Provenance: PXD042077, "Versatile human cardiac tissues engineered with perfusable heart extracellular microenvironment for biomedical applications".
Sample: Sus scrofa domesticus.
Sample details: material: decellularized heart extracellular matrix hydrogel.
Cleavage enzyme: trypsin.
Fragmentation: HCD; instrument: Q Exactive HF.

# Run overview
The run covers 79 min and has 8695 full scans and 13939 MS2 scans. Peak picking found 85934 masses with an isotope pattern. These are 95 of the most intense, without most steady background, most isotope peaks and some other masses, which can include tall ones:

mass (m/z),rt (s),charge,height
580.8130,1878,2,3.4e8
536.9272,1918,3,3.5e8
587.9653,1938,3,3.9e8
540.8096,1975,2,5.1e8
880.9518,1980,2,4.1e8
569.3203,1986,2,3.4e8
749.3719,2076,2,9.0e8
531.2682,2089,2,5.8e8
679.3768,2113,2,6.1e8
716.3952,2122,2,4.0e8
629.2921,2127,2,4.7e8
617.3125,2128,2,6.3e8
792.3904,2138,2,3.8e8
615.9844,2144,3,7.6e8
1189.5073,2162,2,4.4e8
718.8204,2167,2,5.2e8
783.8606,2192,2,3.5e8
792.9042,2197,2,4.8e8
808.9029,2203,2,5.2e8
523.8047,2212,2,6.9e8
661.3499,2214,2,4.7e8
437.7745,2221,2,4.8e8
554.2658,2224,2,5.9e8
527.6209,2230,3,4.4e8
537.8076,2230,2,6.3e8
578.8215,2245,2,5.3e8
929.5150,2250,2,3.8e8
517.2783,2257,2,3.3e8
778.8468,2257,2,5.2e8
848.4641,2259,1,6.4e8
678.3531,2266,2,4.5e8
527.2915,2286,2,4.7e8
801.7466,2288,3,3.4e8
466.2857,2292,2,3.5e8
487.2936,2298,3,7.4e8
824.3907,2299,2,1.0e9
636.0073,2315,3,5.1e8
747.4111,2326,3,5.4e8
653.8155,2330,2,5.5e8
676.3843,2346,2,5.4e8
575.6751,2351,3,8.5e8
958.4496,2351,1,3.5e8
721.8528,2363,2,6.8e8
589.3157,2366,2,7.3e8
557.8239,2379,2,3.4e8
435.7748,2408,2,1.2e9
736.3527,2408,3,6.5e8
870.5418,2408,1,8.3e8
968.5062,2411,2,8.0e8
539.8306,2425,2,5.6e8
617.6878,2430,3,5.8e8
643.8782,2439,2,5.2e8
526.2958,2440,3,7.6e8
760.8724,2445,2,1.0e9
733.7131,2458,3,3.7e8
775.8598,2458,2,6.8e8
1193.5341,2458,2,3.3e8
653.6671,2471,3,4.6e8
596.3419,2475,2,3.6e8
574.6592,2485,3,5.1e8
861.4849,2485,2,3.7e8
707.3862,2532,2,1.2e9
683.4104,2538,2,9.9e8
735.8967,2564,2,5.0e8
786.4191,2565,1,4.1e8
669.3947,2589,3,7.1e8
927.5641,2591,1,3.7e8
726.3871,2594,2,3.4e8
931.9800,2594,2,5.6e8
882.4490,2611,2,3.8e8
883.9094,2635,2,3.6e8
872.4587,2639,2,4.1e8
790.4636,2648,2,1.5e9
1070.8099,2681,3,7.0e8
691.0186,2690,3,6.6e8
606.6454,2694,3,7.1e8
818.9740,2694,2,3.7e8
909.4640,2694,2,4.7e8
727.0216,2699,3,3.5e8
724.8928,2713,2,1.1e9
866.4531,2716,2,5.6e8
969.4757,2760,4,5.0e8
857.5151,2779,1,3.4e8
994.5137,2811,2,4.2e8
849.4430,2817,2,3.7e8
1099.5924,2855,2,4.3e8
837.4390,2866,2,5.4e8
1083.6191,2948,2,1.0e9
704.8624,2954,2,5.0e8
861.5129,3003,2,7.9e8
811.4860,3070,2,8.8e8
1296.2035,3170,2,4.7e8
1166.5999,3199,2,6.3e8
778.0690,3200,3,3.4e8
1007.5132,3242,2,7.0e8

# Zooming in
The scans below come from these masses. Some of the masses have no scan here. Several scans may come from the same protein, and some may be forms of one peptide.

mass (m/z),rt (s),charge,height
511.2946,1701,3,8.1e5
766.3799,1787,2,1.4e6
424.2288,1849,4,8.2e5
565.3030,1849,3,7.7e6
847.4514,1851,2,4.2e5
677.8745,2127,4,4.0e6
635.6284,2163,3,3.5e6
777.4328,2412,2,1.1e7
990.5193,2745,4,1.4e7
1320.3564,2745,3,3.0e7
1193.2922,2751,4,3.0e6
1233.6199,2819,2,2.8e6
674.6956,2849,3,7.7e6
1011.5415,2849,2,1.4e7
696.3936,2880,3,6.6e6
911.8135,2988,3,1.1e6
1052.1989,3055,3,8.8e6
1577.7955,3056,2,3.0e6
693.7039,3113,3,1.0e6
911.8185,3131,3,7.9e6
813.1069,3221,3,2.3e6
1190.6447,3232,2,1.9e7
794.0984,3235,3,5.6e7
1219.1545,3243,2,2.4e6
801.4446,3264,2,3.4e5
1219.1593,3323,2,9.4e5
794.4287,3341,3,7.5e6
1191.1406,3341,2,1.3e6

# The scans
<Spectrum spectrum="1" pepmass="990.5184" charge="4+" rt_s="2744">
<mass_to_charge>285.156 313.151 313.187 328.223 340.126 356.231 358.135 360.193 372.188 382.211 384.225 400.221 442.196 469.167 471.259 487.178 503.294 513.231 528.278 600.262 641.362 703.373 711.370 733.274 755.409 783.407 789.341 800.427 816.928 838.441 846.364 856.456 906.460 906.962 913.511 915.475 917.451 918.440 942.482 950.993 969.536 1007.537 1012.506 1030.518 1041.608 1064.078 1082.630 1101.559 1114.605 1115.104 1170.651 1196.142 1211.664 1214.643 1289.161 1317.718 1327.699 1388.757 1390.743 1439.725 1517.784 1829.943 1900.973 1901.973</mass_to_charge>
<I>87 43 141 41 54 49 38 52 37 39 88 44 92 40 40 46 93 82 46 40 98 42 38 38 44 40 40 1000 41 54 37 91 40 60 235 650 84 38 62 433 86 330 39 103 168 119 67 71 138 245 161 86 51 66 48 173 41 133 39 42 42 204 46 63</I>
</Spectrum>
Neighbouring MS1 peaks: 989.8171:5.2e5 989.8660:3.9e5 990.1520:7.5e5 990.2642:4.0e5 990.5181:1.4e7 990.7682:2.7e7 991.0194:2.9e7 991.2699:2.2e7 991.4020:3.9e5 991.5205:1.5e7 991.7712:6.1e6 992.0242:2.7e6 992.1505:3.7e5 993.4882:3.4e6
Peak labels: y4 503.294 | y6 +AE 703.373 | y7 +P 800.427 | y8 +I 913.511 | y9 +K 1041.608 | y10 +E 1170.651 | y11 +F 1317.718 | y12 +A 1388.757 | y16 1829.943 | y16^2 915.475 | y17 +A 1900.973 | y17^2 950.993 | y18^2 +L 1007.537 | y19^2 +L 1064.078 | y20^2 +T 1114.605 | y21^2 +Y 1196.142 | b4 313.187 | b5 +A 384.225 | b6 +S 471.259 | b7 +G 528.278 | b8 +L 641.362 | b9 +N 755.409 | b10 +T 856.456 | b11 +L 969.536 | b12 +L 1082.630 | b13 +E 1211.664 | y7-NH3 783.407 | y16-NH3^2 906.962 | y17-NH3^2 942.482 | b10-H2O 838.441 | a5 356.231 | internal-GLN 285.156 | internal-PTN 313.151 | internal-TLL 328.223 | internal-GDGQ 358.135 | internal-SGLN 372.188 | internal-PTNE 442.196 | internal-PTNEA 513.231 | y20^2 M+1 1115.104 | y17 M+1 1901.973
Proposed sequence: AAVAASGLNTLLEGDGQYTLLAPTNEAFEKIPAETLNR (0.99)

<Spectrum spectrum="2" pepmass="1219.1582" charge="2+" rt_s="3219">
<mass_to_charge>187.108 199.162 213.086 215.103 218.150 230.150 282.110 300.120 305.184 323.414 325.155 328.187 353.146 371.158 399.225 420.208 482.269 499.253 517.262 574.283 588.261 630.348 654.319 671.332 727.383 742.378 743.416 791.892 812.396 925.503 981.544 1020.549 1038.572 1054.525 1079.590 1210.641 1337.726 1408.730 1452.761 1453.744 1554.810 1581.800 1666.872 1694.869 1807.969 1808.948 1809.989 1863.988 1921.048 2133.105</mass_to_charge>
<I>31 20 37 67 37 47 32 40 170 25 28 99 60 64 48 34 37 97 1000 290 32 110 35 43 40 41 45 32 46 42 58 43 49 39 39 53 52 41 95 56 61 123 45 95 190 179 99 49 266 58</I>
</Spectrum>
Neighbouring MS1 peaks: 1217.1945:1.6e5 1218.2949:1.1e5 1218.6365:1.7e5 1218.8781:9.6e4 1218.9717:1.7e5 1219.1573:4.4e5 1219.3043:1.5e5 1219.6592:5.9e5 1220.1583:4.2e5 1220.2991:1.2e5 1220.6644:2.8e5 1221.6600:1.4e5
Peak labels: none made
Proposed sequence: no confident match

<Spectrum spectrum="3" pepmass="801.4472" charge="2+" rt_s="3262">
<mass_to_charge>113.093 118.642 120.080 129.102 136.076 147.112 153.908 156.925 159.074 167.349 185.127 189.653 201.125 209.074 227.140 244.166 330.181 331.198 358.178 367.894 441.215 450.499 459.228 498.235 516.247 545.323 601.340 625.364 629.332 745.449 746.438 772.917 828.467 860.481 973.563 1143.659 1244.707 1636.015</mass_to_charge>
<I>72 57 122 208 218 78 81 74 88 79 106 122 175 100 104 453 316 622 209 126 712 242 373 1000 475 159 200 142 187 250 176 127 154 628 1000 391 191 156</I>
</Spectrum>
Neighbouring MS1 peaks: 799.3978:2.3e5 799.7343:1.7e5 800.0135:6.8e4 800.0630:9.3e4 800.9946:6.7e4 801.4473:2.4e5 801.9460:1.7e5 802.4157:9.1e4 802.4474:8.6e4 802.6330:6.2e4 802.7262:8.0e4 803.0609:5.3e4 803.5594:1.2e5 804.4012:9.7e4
Peak labels: y1 +K 147.112 | y2 +P 244.166 | y3 +S 331.198 | y5 +TI 545.323 | y7 +SL 745.449 | y8 +D 860.481 | y9 +I 973.563 | y11 +GI 1143.659 | y12 +T 1244.707 | b3 +[Gln->pyro-Glu]-QFV 358.178 | b4 +T 459.228 | b5 +G 516.247 | b6 +I 629.332 | y1-H2O 129.102 | y2-NH3 227.140 | b4-H2O 441.215 | b5-H2O 498.235 | a3 330.181 | a6 601.340 | internal-VT 201.125 | immonium F 120.080
Proposed sequence: [Gln->pyro-Glu]-QFVTGIIDSLTISPK (0.99)

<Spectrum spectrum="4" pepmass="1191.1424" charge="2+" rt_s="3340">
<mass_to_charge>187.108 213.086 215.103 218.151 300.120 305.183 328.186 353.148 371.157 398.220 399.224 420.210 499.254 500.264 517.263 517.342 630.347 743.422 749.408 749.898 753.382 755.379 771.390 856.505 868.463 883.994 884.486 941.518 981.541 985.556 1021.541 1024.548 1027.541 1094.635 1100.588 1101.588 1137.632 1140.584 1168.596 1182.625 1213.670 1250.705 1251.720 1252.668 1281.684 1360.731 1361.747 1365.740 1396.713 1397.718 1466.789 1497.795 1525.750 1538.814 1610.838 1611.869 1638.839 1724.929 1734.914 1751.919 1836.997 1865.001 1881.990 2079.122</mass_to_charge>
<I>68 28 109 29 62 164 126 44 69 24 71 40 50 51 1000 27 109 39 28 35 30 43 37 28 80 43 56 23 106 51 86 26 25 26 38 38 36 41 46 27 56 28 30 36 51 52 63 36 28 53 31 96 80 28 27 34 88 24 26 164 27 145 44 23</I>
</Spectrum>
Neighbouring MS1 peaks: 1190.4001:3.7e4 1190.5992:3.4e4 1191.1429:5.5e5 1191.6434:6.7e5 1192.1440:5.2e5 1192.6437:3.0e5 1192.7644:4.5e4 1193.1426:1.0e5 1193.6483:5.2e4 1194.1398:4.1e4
Peak labels: y2 +AK 218.151 | y3 +S 305.183 | y4 +D 420.210 | y5 +P 517.263 | y6 +I 630.347 | y7 +L 743.422 | y8 +L 856.505 | y9 +E 985.556 | y10 +D 1100.588 | y11 +I 1213.670 | y12 +F 1360.731 | y13 +H 1497.795 | y13^2 749.408 | y16^2 +GVI 883.994 | y17 +N[Deamidated] 1881.990 | y17^2 941.518 | y19^2 +AT 1027.541 | b2 +DV 215.103 | b3 +L 328.186 | b4 +A 399.224 | b5 +T 500.264 | b8 +N[Deamidated]GV 771.390 | b9 +I 884.486 | b10 +H 1021.541 | b11 +F 1168.596 | b12 +I 1281.684 | b13 +D 1396.713 | b14 +E 1525.750 | b15 +L 1638.839 | b16 +L 1751.919 | b17 +I 1865.001 | b18^2 +P 981.541 | y5-H2O 499.254 | b8-H2O 753.382 | b16-NH3 1734.914 | a2 187.108 | a15 1610.838 | parent-NH3^2 1182.625 | internal-PD 213.086 | internal-PDS 300.120 | internal-PDSA 371.157 | internal-IHF 398.220 | y10 M+1 1101.588
Proposed sequence: DVLATN[Deamidated]GVIHFIDELLIPDSAK (0.98)

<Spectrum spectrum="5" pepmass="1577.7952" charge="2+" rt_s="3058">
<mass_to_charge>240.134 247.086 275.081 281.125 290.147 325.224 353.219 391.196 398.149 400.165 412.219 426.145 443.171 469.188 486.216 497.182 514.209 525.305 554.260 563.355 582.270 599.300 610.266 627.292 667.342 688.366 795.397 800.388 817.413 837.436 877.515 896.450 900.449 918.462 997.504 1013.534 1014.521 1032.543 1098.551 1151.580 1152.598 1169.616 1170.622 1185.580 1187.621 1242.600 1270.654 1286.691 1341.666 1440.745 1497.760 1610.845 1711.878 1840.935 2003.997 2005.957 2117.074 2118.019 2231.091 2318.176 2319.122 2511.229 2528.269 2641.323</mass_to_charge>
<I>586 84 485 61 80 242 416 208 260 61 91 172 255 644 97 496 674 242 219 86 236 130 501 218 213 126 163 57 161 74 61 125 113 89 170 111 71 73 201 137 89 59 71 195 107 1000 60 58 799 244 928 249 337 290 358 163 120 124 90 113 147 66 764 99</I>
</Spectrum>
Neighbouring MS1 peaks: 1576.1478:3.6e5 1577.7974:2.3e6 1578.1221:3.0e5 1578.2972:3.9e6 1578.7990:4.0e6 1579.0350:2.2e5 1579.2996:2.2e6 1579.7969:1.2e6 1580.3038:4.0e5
Peak labels: y2 +DR 290.147 | y3 +T 391.196 | y4 +Y 554.260 | y5 +L 667.342 | y6 +Q 795.397 | y7 +T 896.450 | y8 +T 997.504 | y9 +T 1098.551 | y10 +S 1185.580 | y11 +G 1242.600 | y12 +V 1341.666 | y13 +V 1440.745 | y14 +G 1497.760 | y15 +L 1610.845 | y16 +T 1711.878 | y17 +E 1840.935 | y18 +Y 2003.997 | y19 +L 2117.074 | y21 +SN 2318.176 | y23 +PL 2528.269 | b2 +[Carbamidomethyl]-GC[Carbamidomethyl] 275.081 | b4 +PA 443.171 | b5 +A 514.209 | b6 +L 627.292 | b8 +PL 837.436 | b11 +SNL 1151.580 | a2 247.086 | a5 486.216 | a6 599.300 | internal-PAA 240.134 | internal-PAAL 353.219 | internal-C[Carbamidomethyl]PAA 400.165 | internal-PLSN 412.219 | internal-PLSNL 525.305 | internal-PAALPL 563.355 | internal-PLSNLY 688.366
Proposed sequence: [Carbamidomethyl]-GC[Carbamidomethyl]PAALPLSNLYETLGVVGSTTTQLYTDR (0.85)

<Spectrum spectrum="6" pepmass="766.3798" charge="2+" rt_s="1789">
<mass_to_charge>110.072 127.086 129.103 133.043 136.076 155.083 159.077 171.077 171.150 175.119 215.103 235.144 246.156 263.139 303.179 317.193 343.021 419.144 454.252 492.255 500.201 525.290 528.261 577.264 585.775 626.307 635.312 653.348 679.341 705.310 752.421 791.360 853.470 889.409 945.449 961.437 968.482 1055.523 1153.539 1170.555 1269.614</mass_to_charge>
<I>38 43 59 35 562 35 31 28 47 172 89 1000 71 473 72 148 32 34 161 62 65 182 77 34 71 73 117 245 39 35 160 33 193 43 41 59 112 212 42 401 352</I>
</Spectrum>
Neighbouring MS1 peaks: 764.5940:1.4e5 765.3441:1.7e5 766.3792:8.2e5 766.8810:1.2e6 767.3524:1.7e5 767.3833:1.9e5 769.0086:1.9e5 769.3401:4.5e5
Peak labels: y1 +R 175.119 | y2 +A 246.156 | y3 +A 317.193 | y4 +H 454.252 | y5 +A 525.290 | y6 +Q 653.348 | y7 +V 752.421 | y8 +T 853.470 | y9 +D 968.482 | y10 +S 1055.523 | y10^2 528.261 | y11 +D 1170.555 | y11^2 585.775 | y12 +V 1269.614 | y12^2 635.312 | b2 +YV 263.139 | y11-NH3^2 577.264 | y12-H2O^2 626.307 | a2 235.144 | internal-VD 215.103 | internal-DSDT 419.144 | immonium H 110.072 | immonium Y 136.076
Proposed sequence: YVVDSDTVQAHAAR (0.99)

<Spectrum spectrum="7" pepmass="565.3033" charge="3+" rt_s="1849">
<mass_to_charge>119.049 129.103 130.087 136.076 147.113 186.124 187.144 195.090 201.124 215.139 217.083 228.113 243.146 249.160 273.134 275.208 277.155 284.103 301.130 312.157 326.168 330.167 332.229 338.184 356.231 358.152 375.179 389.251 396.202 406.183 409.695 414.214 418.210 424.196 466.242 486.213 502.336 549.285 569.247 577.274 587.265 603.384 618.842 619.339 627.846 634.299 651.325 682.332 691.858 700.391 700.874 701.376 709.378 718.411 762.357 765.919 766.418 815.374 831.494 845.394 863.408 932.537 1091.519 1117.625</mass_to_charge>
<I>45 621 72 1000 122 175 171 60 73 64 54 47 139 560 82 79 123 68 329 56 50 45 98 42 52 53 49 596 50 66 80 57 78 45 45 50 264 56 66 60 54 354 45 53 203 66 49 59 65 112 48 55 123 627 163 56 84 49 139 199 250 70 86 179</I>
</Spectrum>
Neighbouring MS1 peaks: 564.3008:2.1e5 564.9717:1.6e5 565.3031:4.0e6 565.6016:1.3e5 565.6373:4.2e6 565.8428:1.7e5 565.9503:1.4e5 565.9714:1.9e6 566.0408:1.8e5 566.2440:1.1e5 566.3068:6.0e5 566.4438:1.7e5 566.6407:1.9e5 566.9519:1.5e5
Peak labels: y1 +K 147.113 | y2 +K 275.208 | y3 +G 332.229 | y4 +G 389.251 | y5 +L 502.336 | y6 +T 603.384 | y7 +D 718.411 | y8 +L 831.494 | y9 +T 932.537 | y11 +GQ 1117.625 | y12^2 +H 627.846 | y13^2 +Y 709.378 | y14^2 +L 765.919 | b2 +YL 277.155 | b4 +YH 577.274 | b5 +G 634.299 | b6 +Q 762.357 | b7 +T 863.408 | b9 +LD 1091.519 | y1-H2O 129.103 | y1-NH3 130.087 | y12-H2O^2 618.842 | b7-H2O 845.394 | a2 249.160 | a4 549.285 | internal-GK 186.124 | internal-TL-CO 187.144 | internal-HG 195.090 | internal-TL 215.139 | internal-DT 217.083 | internal-GGK 243.146 | internal-YH-CO 273.134 | internal-YH 301.130 | internal-TLD-H2O 312.157 | internal-TLD 330.167 | internal-LGGK 356.231 | internal-YHG 358.152 | internal-LYH 414.214 | internal-HGQT 424.196 | internal-YHGQ 486.213 | immonium Y 136.076 | y12-H2O^2 M+1 619.339 | y14^2 M+1 766.418
Proposed sequence: YLYHGQTLDTLGGKK (0.99)

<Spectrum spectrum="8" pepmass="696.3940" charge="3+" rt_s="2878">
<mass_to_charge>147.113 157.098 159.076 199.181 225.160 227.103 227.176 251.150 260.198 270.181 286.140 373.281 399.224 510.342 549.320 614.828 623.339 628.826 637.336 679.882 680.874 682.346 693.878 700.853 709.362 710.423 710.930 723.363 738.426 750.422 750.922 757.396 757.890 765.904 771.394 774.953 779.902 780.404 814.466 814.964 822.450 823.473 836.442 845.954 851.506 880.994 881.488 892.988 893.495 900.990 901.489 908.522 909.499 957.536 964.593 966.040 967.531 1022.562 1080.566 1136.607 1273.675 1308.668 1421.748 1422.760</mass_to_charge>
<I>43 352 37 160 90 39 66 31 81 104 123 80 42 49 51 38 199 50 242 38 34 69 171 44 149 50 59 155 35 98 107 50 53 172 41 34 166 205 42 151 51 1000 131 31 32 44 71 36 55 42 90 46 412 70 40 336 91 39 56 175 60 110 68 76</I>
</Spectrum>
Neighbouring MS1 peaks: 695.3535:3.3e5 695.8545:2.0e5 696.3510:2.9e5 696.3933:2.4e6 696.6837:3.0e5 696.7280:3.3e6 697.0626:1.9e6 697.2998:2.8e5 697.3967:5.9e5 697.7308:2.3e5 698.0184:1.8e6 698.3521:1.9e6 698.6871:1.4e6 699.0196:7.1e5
Peak labels: y1 +K 147.113 | y2 +L 260.198 | y3 +I 373.281 | y4 +H 510.342 | y6 +NN 738.426 | y7 +L 851.506 | y8 +L 964.593 | y12^2 710.423 | y13^2 +E 774.953 | y14^2 +P 823.473 | y15^2 +D 880.994 | y16^2 +G 909.499 | y17^2 +L 966.040 | b1 +[Carbamyl]-I 157.098 | b2 +L 270.181 | y14-H2O^2 814.466 | y14-NH3^2 814.964 | y16-NH3^2 900.990 | y17-NH3^2 957.536 | b14-H2O^2 780.404 | internal-LL-CO 199.181 | internal-PE 227.103 | internal-LL 227.176 | internal-HI 251.150 | internal-LGD 286.140 | y12^2 M+1 710.930 | y15^2 M+1 881.488 | y16-NH3^2 M+1 901.489
Proposed sequence: [Carbamyl]-ILGDPEALRDLLNNHILK (0.90)

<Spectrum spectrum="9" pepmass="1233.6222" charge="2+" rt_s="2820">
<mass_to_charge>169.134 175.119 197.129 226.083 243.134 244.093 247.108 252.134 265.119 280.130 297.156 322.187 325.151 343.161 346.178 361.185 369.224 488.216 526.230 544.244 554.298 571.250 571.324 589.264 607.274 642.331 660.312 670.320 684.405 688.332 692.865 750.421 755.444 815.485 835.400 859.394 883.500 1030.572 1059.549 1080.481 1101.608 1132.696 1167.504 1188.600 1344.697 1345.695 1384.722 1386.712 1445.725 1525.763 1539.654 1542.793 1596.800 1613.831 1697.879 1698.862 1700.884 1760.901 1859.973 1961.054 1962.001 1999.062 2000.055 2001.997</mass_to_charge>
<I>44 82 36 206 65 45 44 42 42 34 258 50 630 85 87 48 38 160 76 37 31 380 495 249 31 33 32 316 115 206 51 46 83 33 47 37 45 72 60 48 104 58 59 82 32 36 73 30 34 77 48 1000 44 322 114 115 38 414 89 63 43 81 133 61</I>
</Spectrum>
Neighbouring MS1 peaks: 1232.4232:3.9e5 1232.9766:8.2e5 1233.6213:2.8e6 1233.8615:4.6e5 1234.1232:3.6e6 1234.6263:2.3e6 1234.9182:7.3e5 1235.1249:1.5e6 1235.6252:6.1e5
Peak labels: y1 +R 175.119 | y3 +GE 361.185 | y5 +PL 571.324 | y6 +L 684.405 | y7 +A 755.444 | y8 +Q 883.500 | y9 +F 1030.572 | y10 +A 1101.608 | y12 +NE 1344.697 | y14 +PT 1542.793 | y15 +A 1613.831 | y16 +F 1760.901 | y17 +V 1859.973 | b2 +[Carbamidomethyl]-EG 244.093 | b3 +V 343.161 | b5 +YT 607.274 | y5-NH3 554.298 | y14-NH3 1525.763 | y15-NH3 1596.800 | b2-H2O 226.083 | b3-H2O 325.151 | b4-H2O 488.216 | b5-H2O 589.264 | b6-H2O 688.332 | b7-H2O 835.400 | internal-YT-H2O 247.108 | internal-YT 265.119 | y12 M+1 1345.695
Proposed sequence: [Carbamidomethyl]-EGVYTVFAPTNEAFQALPLGER (0.30); E[Carbamidomethyl]GVYTVFAPTNEAFQALPLGER (0.25)

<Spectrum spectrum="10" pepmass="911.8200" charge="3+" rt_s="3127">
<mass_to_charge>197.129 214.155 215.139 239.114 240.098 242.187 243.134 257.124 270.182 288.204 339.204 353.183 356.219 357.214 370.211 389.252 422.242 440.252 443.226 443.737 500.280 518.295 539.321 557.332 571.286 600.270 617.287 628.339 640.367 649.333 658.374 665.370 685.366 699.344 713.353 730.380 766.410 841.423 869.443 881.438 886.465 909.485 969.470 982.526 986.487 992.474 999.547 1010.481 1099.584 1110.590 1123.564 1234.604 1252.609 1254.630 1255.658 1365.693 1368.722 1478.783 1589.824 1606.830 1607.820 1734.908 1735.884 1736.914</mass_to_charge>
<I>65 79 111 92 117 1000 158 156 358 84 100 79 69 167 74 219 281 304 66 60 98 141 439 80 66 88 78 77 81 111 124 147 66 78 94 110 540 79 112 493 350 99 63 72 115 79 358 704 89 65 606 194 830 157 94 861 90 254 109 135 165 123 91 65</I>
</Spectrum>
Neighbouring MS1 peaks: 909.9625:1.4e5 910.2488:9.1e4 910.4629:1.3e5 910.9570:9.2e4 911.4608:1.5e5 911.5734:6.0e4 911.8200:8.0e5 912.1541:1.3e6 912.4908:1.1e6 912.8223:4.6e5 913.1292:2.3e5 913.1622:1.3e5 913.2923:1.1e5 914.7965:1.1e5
Peak labels: y2 +LR 288.204 | y3 +T 389.252 | y4 +E 518.295 | y5 +F 665.370 | y6 +T 766.410 | y7 +D 881.438 | y8 +E 1010.481 | y9 +I 1123.564 | y10 +E 1252.609 | y11 +I 1365.693 | y12 +I 1478.783 | y13 +Q 1606.830 | y14 +Q 1734.908 | b2 +[Carbamidomethyl]-VI 270.182 | b3 +S 357.214 | b5 +TV 557.332 | b6 +T 658.374 | b8 +NN 886.465 | b9 +I 999.547 | b11 +QQ 1255.658 | y4-H2O 500.280 | y8-H2O 992.474 | y10-H2O 1234.604 | y13-NH3 1589.824 | b3-H2O 339.204 | b4-H2O 440.252 | b5-H2O 539.321 | b6-H2O 640.367 | b8-NH3 869.443 | b9-NH3 982.526 | b10-NH3 1110.590 | a2 242.187 | internal-TL-H2O 197.129 | internal-TL 215.139 | internal-IE 243.134 | internal-QQ 257.124 | internal-IIE 356.219 | internal-IQQ 370.211 | internal-TNNI 443.226 | y13 M+1 1607.820
Proposed sequence: [Carbamidomethyl]-VISTVTNNIQQIIEIEDTFETLR (0.55)

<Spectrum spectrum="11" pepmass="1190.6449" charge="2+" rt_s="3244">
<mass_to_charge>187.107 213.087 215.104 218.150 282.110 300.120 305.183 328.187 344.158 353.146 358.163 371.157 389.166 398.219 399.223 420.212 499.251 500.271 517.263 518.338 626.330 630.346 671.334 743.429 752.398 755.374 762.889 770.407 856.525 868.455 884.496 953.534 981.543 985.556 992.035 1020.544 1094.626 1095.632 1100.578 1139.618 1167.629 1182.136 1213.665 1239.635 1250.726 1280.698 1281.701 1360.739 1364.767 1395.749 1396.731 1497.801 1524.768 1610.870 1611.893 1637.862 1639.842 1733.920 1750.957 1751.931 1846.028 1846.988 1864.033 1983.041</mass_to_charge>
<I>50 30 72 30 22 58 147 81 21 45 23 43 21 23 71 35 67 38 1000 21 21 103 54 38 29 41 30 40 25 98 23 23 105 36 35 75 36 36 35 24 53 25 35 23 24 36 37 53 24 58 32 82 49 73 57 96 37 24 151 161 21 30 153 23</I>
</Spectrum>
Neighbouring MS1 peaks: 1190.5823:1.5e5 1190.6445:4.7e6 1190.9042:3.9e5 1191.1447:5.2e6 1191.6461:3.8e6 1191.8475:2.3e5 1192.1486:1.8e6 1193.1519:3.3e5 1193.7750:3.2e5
Relative to scan 4, the neutral mass is about 0.99 Da lighter. Recurring here: that scan's y6, y7, y8, y9, y10, y11, y12 and y13. Moved by the same mass: that scan's b8 to 770.407, b10 to 1020.544, b12 to 1280.698, b13 to 1395.749, b14 to 1524.768.
Peak labels: y2 +AK 218.150 | y3 +S 305.183 | y4 +D 420.212 | y5 +P 517.263 | y6 +I 630.346 | y7 +L 743.429 | y8 +L 856.525 | y9 +E 985.556 | y10 +D 1100.578 | y11 +I 1213.665 | y12 +F 1360.739 | y13 +H 1497.801 | y14 +I 1610.870 | b2 +DV 215.104 | b3 +L 328.187 | b4 +A 399.223 | b5 +T 500.271 | b7 +NG 671.334 | b8 +V 770.407 | b10 +IH 1020.544 | b11 +F 1167.629 | b12 +I 1280.698 | b13 +D 1395.749 | b14 +E 1524.768 | b14^2 762.889 | b15 +L 1637.862 | b16 +L 1750.957 | b17 +I 1864.033 | y5-H2O 499.251 | b8-H2O 752.398 | b16-NH3 1733.920 | b17-H2O 1846.028 | b17-NH3 1846.988 | a2 187.107 | a11 1139.618 | parent-NH3^2 1182.136 | internal-PD 213.087 | internal-PDS-H2O 282.110 | internal-PDS 300.120 | internal-ATNG 344.158 | internal-IDE 358.163 | internal-PDSA 371.157 | internal-IHF 398.219 | b12 M+1 1281.701
Proposed sequence: DVLATNGVIHFIDELLIPDSAK (0.99)

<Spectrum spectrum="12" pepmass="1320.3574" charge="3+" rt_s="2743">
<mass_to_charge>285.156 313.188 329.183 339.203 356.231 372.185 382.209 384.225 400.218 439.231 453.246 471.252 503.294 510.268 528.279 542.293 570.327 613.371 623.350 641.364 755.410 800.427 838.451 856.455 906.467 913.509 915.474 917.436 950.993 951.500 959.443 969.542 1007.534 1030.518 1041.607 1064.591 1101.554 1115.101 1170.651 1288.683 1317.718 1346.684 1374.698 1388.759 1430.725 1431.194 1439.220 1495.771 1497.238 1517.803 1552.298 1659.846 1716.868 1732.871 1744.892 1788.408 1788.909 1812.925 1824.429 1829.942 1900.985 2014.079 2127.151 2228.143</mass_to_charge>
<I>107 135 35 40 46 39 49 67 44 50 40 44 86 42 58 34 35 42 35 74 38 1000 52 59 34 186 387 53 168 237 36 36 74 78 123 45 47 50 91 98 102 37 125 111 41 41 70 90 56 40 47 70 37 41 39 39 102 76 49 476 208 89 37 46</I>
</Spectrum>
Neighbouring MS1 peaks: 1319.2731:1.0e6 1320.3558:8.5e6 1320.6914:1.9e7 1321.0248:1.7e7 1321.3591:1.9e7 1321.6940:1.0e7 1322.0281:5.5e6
Same neutral mass as scan 1, in a different charge state and at about the same time. The peaks in common include that scan's y10, y11, y12, y16, y16^2, y17, y17^2 and y18^2.
Peak labels: y4 503.294 | y7 +PAE 800.427 | y8 +I 913.509 | y9 +K 1041.607 | y10 +E 1170.651 | y11 +F 1317.718 | y12 +A 1388.759 | y13 +E 1517.803 | y16 +PTN 1829.942 | y16^2 915.474 | y17 +A 1900.985 | y17^2 950.993 | y18 +L 2014.079 | y18^2 1007.534 | y19 +L 2127.151 | y23^2 1288.683 | y25^2 +GD 1374.698 | y26^2 +E 1439.220 | y27^2 +L 1495.771 | y28^2 +L 1552.298 | y30^2 +NT 1659.846 | y32^2 +GL 1744.892 | y33^2 +S 1788.408 | b4 313.188 | b5 +A 384.225 | b6 +S 471.252 | b7 +G 528.279 | b8 +L 641.364 | b9 +N 755.410 | b10 +T 856.455 | b11 +L 969.542 | y16-NH3 1812.925 | y16-H2O^2 906.467 | b6-H2O 453.246 | b7-H2O 510.268 | b8-H2O 623.350 | b10-H2O 838.451 | a5 356.231 | a8 613.371 | internal-GLN 285.156 | internal-LNT 329.183 | internal-SGLN 372.185 | y17^2 M+1 951.500 | y33^2 M+1 1788.909
Proposed sequence: AAVAASGLNTLLEGDGQYTLLAPTNEAFEKIPAETLNR (0.99)

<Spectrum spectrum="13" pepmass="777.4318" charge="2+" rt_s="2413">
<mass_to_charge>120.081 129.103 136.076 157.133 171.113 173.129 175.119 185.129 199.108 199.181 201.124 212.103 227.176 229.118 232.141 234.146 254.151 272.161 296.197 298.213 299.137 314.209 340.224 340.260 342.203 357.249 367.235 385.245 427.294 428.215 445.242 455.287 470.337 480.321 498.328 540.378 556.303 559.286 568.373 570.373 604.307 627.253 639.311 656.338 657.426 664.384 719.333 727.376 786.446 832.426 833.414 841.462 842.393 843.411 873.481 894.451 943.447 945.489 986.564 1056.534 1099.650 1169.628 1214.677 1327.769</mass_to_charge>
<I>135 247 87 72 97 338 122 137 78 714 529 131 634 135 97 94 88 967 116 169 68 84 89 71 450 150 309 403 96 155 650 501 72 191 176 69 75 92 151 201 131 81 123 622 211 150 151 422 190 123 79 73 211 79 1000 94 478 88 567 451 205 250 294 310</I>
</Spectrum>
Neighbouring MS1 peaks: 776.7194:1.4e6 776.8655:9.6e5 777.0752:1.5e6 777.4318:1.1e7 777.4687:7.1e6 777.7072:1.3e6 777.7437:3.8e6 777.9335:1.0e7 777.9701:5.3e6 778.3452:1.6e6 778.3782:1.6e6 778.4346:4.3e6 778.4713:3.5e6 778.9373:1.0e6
Peak labels: y2 +SK 234.146 | y4 +PN 445.242 | y5 +N 559.286 | y6 +P 656.338 | y7 +A 727.376 | y9 +TD 943.447 | y10 +L 1056.534 | y11 +L 1169.628 | b2 +SI 201.124 | b3 +A 272.161 | b4 +L 385.245 | b5 +L 498.328 | y1-H2O 129.103 | y4-NH3 428.215 | y6-NH3 639.311 | b3-H2O 254.151 | b4-H2O 367.235 | b5-H2O 480.321 | a2 173.129 | a4 357.249 | a5 470.337 | internal-IA-CO 157.133 | internal-IA 185.129 | internal-LL-CO 199.181 | internal-PN 212.103 | internal-LL 227.176 | internal-IAL 298.213 | internal-PNS 299.137 | internal-LLL 340.260
Proposed sequence: SIALLLTDAPNPNSK (0.99)

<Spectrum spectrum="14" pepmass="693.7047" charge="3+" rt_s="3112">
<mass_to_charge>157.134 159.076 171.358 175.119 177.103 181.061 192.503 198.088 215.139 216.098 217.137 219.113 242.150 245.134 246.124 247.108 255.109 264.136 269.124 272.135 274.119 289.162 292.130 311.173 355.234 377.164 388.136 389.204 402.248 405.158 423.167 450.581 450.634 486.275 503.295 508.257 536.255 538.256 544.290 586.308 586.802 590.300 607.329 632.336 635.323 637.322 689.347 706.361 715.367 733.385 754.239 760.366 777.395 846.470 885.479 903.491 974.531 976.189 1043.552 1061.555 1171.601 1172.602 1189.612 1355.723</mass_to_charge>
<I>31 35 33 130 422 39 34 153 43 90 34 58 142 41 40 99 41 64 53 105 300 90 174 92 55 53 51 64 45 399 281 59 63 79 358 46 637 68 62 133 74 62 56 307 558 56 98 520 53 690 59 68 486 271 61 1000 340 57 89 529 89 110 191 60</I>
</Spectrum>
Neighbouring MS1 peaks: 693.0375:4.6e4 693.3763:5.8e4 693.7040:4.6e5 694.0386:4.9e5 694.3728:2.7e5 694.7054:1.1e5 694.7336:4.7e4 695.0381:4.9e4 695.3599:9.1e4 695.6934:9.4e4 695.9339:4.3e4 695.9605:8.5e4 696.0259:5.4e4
Peak labels: y1 +R 175.119 | y2 +N 289.162 | y3 +L 402.248 | y4 +T 503.295 | y5 +E 632.336 | y6 +T 733.385 | y7 +L 846.470 | y8 +G 903.491 | y9 +A 974.531 | y10 +S 1061.555 | y11 +Q 1189.612 | b2 +[Carbamidomethyl]-FS 292.130 | b3 +M 423.167 | b4 +L 536.255 | b5 +V 635.323 | b6 +A 706.361 | b7 +A 777.395 | y2-NH3 272.135 | y6-H2O 715.367 | y8-H2O 885.479 | y10-H2O 1043.552 | y11-H2O 1171.601 | y11-NH3 1172.602 | y11-H2O^2 586.308 | y11-NH3^2 586.802 | y13-H2O 1355.723 | b2-H2O 274.119 | b3-H2O 405.158 | a1 177.103 | a2 264.136 | a4 508.257 | a5 607.329 | internal-SA 159.076 | internal-QS-H2O 198.088 | internal-LT 215.139 | internal-QS 216.098 | internal-ML-CO 217.137 | internal-IQ 242.150 | internal-ML 245.134 | internal-LVAA 355.234
Proposed sequence: [Carbamidomethyl]-FSMLVAAIQSAGLTETLNR (0.75)

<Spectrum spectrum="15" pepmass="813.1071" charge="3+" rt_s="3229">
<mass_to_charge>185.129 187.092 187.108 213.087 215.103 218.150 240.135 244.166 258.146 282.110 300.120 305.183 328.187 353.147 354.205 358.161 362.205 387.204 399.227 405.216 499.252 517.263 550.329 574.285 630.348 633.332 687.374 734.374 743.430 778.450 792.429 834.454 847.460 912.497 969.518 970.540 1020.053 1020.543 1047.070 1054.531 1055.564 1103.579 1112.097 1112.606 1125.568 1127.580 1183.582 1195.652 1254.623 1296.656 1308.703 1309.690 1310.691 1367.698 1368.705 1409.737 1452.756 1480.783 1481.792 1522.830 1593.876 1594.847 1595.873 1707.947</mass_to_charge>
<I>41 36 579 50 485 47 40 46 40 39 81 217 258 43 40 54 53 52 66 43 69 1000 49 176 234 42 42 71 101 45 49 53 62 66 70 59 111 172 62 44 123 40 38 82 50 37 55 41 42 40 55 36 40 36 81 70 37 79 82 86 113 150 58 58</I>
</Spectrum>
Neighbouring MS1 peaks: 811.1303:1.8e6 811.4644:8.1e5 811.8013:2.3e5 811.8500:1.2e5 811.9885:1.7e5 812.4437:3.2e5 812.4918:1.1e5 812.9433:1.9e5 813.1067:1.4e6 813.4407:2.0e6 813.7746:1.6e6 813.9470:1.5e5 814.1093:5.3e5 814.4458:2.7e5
Peak labels: y2 +AK 218.150 | y3 +S 305.183 | y5 +PD 517.263 | y6 +I 630.348 | y7 +L 743.430 | y14^2 834.454 | y16^2 +GV 912.497 | y17^2 +N 969.518 | y18^2 +T 1020.053 | y19^2 +A 1055.564 | y20^2 +L 1112.097 | b2 +DV 215.103 | b3 +L 328.187 | b4 +A 399.227 | b13 1452.756 | y5-H2O 499.252 | y11-H2O 1195.652 | y20-NH3^2 1103.579 | a2 187.108 | internal-LA 185.129 | internal-PD 213.087 | internal-PDS-H2O 282.110 | internal-PDS 300.120 | internal-IDE 358.161 | y20^2 M+1 1112.606
Proposed sequence: DVLATNGVIH[Carbamidomethyl]FIDELLIPDSAK (0.40); DVLATNGVIHFID[Carbamidomethyl]ELLIPDSAK (0.25); DVLATNGVIHFIDE[Carbamidomethyl]LLIPDSAK (0.10)

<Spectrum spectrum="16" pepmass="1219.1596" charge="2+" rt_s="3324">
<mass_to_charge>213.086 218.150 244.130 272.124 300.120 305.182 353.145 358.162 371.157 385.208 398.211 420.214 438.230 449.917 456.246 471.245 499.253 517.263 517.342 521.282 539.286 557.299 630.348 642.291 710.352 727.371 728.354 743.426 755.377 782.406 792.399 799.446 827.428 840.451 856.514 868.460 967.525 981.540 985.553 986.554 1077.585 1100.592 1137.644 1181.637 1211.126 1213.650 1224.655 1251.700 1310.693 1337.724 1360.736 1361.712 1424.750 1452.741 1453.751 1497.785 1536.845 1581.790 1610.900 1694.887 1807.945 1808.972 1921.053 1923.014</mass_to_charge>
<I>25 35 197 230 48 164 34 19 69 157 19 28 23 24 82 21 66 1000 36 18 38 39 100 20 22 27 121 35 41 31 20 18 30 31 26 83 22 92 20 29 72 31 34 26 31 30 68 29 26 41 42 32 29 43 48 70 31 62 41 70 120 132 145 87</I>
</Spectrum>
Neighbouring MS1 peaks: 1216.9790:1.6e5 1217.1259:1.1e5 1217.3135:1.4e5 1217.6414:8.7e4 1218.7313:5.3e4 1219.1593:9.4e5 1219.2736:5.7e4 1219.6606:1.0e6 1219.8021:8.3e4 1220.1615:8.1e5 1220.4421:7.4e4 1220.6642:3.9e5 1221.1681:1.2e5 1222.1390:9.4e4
Against scan 11, this peptide measures about 57.03 Da heavier. Shared peaks include that scan's y7, y8, y9, y10, y11, y12, y13 and y14. Moved by the same mass: that scan's b3 to 385.208, b4 to 456.246, b5 to 557.299, b7 to 728.354, b8 to 827.428.
Peak labels: y2 +AK 218.150 | y3 +S 305.182 | y4 +D 420.214 | y5 +P 517.263 | y6 +I 630.348 | y7 +L 743.426 | y8 +L 856.514 | y9 +E 985.553 | y10 +D 1100.592 | y11 +I 1213.650 | y12 +F 1360.736 | y13 +H 1497.785 | y14 +I 1610.900 | b2 +[Carbamidomethyl]-DV 272.124 | b3 +L 385.208 | b4 +A 456.246 | b5 +T 557.299 | b7 +NG 728.354 | b8 +V 827.428 | b10 +IH 1077.585 | b11 +F 1224.655 | b12 +I 1337.724 | b13 +D 1452.741 | b14 +E 1581.790 | b15 +L 1694.887 | b16 +L 1807.945 | b17 +I 1921.053 | y5-H2O 499.253 | b4-H2O 438.230 | b5-H2O 539.286 | b7-H2O 710.352 | b14-H2O^2 782.406 | a2 244.130 | a13 1424.750 | internal-PD 213.086 | internal-PDS 300.120 | internal-IDE 358.162 | internal-PDSA 371.157 | internal-IDEL 471.245 | b13 M+1 1453.751
Proposed sequence: [Carbamidomethyl]-DVLATNGVIHFIDELLIPDSAK (0.70)

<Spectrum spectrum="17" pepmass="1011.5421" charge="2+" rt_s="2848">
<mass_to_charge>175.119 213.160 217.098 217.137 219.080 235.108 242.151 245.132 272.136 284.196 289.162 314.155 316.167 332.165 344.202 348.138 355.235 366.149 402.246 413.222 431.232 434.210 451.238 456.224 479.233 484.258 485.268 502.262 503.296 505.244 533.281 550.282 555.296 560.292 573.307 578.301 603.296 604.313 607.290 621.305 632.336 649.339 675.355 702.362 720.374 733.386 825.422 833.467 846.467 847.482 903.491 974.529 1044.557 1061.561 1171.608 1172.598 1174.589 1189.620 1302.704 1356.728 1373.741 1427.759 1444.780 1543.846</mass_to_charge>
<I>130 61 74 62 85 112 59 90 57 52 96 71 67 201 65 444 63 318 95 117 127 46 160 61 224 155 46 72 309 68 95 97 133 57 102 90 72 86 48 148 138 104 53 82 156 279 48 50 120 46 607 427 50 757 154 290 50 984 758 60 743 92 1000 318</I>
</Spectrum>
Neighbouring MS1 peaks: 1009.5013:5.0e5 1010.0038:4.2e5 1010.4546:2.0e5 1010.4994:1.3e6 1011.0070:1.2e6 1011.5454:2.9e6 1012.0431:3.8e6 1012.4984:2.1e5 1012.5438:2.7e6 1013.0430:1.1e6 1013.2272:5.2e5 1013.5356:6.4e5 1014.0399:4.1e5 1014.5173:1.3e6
Peak labels: y1 +R 175.119 | y2 +N 289.162 | y3 +L 402.246 | y4 +T 503.296 | y5 +E 632.336 | y6 +T 733.386 | y7 +L 846.467 | y8 +G 903.491 | y9 +A 974.529 | y10 +S 1061.561 | y11 +Q 1189.620 | y12 +I 1302.704 | y13 +A 1373.741 | y14 +A 1444.780 | y15 +V 1543.846 | b2 +FS 235.108 | b3 +M 366.149 | b4 +L 479.233 | b5 +V 578.301 | b6 +A 649.339 | b7 +A 720.374 | b8 +I 833.467 | y2-NH3 272.136 | y11-H2O 1171.608 | y11-NH3 1172.598 | y14-NH3 1427.759 | b2-H2O 217.098 | b3-H2O 348.138 | b5-H2O 560.292 | b7-H2O 702.362 | a4 451.238 | internal-LV 213.160 | internal-ML-CO 217.137 | internal-SM 219.080 | internal-IQ 242.151 | internal-ML 245.132 | internal-LVA 284.196 | internal-SML-H2O 314.155 | internal-SML 332.165 | internal-MLV 344.202 | internal-LVAA 355.235 | internal-SMLV 431.232
Proposed sequence: FSMLVAAIQSAGLTETLNR (0.99)

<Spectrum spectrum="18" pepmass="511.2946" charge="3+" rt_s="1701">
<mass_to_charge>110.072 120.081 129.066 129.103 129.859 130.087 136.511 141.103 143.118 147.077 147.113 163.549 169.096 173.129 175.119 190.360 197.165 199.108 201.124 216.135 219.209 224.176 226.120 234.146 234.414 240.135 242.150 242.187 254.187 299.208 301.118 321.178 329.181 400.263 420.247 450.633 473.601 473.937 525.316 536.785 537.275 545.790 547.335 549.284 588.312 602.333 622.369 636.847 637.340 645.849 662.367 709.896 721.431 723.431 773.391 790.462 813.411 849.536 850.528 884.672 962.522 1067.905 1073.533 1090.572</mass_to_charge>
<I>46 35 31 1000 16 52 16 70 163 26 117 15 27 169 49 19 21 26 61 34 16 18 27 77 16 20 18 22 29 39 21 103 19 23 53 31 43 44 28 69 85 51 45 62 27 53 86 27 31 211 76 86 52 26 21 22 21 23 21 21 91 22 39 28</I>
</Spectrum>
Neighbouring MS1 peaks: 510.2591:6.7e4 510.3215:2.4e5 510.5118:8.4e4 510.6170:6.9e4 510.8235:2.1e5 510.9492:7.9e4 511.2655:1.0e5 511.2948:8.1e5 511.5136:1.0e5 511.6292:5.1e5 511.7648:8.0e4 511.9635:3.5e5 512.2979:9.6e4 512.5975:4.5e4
Peak labels: y1 +K 147.113 | y2 +S 234.146 | y3 +S 321.178 | y4 +V 420.247 | y5 +E 549.284 | y6 +L 662.367 | y7 +K 790.462 | y9 +GD 962.522 | y10 +Q 1090.572 | y10^2 545.790 | y11^2 +L 602.333 | y12^2 +S 645.849 | y13^2 +K 709.896 | y13^3 473.601 | b2 +LK 242.187 | y1-H2O 129.103 | y1-NH3 130.087 | y2-H2O 216.135 | y10-NH3 1073.533 | y10-H2O^2 536.785 | y10-NH3^2 537.275 | y12-H2O^2 636.847 | y12-NH3^2 637.340 | b2-H2O 224.176 | internal-SLQ 329.181 | y13^3 M+1 473.937
Proposed sequence: LKSLQGDKLEVSSK (0.99)

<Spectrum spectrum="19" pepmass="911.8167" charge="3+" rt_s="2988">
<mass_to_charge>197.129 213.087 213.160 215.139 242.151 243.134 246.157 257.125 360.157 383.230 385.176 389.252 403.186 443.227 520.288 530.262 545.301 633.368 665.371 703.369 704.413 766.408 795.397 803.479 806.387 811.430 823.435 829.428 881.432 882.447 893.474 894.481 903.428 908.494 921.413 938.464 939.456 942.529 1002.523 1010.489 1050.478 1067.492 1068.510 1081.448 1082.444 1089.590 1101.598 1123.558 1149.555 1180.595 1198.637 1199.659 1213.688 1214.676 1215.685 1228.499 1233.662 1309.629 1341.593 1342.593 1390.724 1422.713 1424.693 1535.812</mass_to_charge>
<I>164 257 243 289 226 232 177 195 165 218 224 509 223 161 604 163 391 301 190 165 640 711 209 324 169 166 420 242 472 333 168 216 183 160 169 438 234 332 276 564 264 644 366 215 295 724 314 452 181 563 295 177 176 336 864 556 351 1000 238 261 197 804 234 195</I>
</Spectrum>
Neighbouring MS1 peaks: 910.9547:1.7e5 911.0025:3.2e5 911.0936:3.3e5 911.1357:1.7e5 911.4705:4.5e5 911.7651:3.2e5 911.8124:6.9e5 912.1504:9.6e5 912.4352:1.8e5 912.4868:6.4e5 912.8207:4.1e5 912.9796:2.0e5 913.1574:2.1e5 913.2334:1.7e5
Peak labels: y3 +TLR 389.252 | y5 +FE 665.371 | y6 +T 766.408 | y7 +D 881.432 | y8 +E[Carbamidomethyl] 1067.492 | y9 +I 1180.595 | y10 +E 1309.629 | y11 +I 1422.713 | y12 +I 1535.812 | b2 +VI 213.160 | b8 829.428 | b9 +I 942.529 | b11 +QQ 1198.637 | y8-NH3 1050.478 | y13-H2O^2 823.435 | b4-H2O 383.230 | b8-H2O 811.430 | internal-TNNI 443.227
Proposed sequence: VISTVTNNIQQIIEIE[Carbamidomethyl]DTFETLR (0.30); VISTVTNNIQQIIEIED[Carbamidomethyl]TFETLR (0.20); VISTVTNNIQQIIE[Carbamidomethyl]IEDTFETLR (0.20)

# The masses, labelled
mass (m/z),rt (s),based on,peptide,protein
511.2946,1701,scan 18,LKSLQGDKLEVSSK,TGFBI
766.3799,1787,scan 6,YVVDSDTVQAHAAR,SYNPO2
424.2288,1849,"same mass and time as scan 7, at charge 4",YLYHGQTLDTLGGKK,TGFBI
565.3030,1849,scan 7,YLYHGQTLDTLGGKK,TGFBI
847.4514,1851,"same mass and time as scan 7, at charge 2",YLYHGQTLDTLGGKK,TGFBI
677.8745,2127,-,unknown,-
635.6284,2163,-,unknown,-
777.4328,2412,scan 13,SIALLLTDAPNPNSK,SYNPO2
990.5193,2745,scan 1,AAVAASGLNTLLEGDGQYTLLAPTNEAFEKIPAETLNR,a variant or close relative of TGFBI
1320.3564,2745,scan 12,AAVAASGLNTLLEGDGQYTLLAPTNEAFEKIPAETLNR,a variant or close relative of TGFBI
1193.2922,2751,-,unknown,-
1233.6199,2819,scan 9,[Carbamidomethyl]-EGVYTVFAPTNEAFQALPLGER (only a guess),"TGFBI, if the peptide is right"
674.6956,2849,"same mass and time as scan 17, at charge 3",FSMLVAAIQSAGLTETLNR,TGFBI
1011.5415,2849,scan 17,FSMLVAAIQSAGLTETLNR,TGFBI
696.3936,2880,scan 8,[Carbamyl]-ILGDPEALRDLLNNHILK,TGFBI
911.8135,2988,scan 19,VISTVTNNIQQIIEIE[Carbamidomethyl]DTFETLR (only a guess),"TGFBI, if the peptide is right"
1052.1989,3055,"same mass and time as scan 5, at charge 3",[Carbamidomethyl]-GC[Carbamidomethyl]PAALPLSNLYETLGVVGSTTTQLYTDR,a variant or close relative of TGFBI
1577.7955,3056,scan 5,[Carbamidomethyl]-GC[Carbamidomethyl]PAALPLSNLYETLGVVGSTTTQLYTDR,a variant or close relative of TGFBI
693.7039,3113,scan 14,[Carbamidomethyl]-FSMLVAAIQSAGLTETLNR (uncertain),"TGFBI, if the peptide is right"
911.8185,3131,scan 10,[Carbamidomethyl]-VISTVTNNIQQIIEIEDTFETLR (uncertain),"TGFBI, if the peptide is right"
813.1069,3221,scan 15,DVLATNGVIH[Carbamidomethyl]FIDELLIPDSAK (only a guess),"TGFBI, if the peptide is right"
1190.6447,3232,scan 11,DVLATNGVIHFIDELLIPDSAK,TGFBI
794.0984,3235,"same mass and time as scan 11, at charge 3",DVLATNGVIHFIDELLIPDSAK,TGFBI
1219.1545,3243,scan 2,unknown,-
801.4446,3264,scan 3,[Gln->pyro-Glu]-QFVTGIIDSLTISPK,MATN2
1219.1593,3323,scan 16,[Carbamidomethyl]-DVLATNGVIHFIDELLIPDSAK (uncertain),"TGFBI, if the peptide is right"
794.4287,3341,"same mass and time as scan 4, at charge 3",DVLATN[Deamidated]GVIHFIDELLIPDSAK,TGFBI
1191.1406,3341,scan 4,DVLATN[Deamidated]GVIHFIDELLIPDSAK,TGFBI

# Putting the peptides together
- Scans 1, 4, 5, 7, 8, 11, 12, 17 and 18: 7 peptides of Transforming growth factor-beta-induced protein ig-h3 (TGFBI, O11780) or of its close relatives. Scans 9, 10, 14, 15, 16 and 19 may belong here too.
- Scans 6 and 13: 2 peptides of Synaptopodin-2 (SYNPO2, A0A4X1V8J5). These scans cover residues 374-388 and 883-896 of its 1261 residues.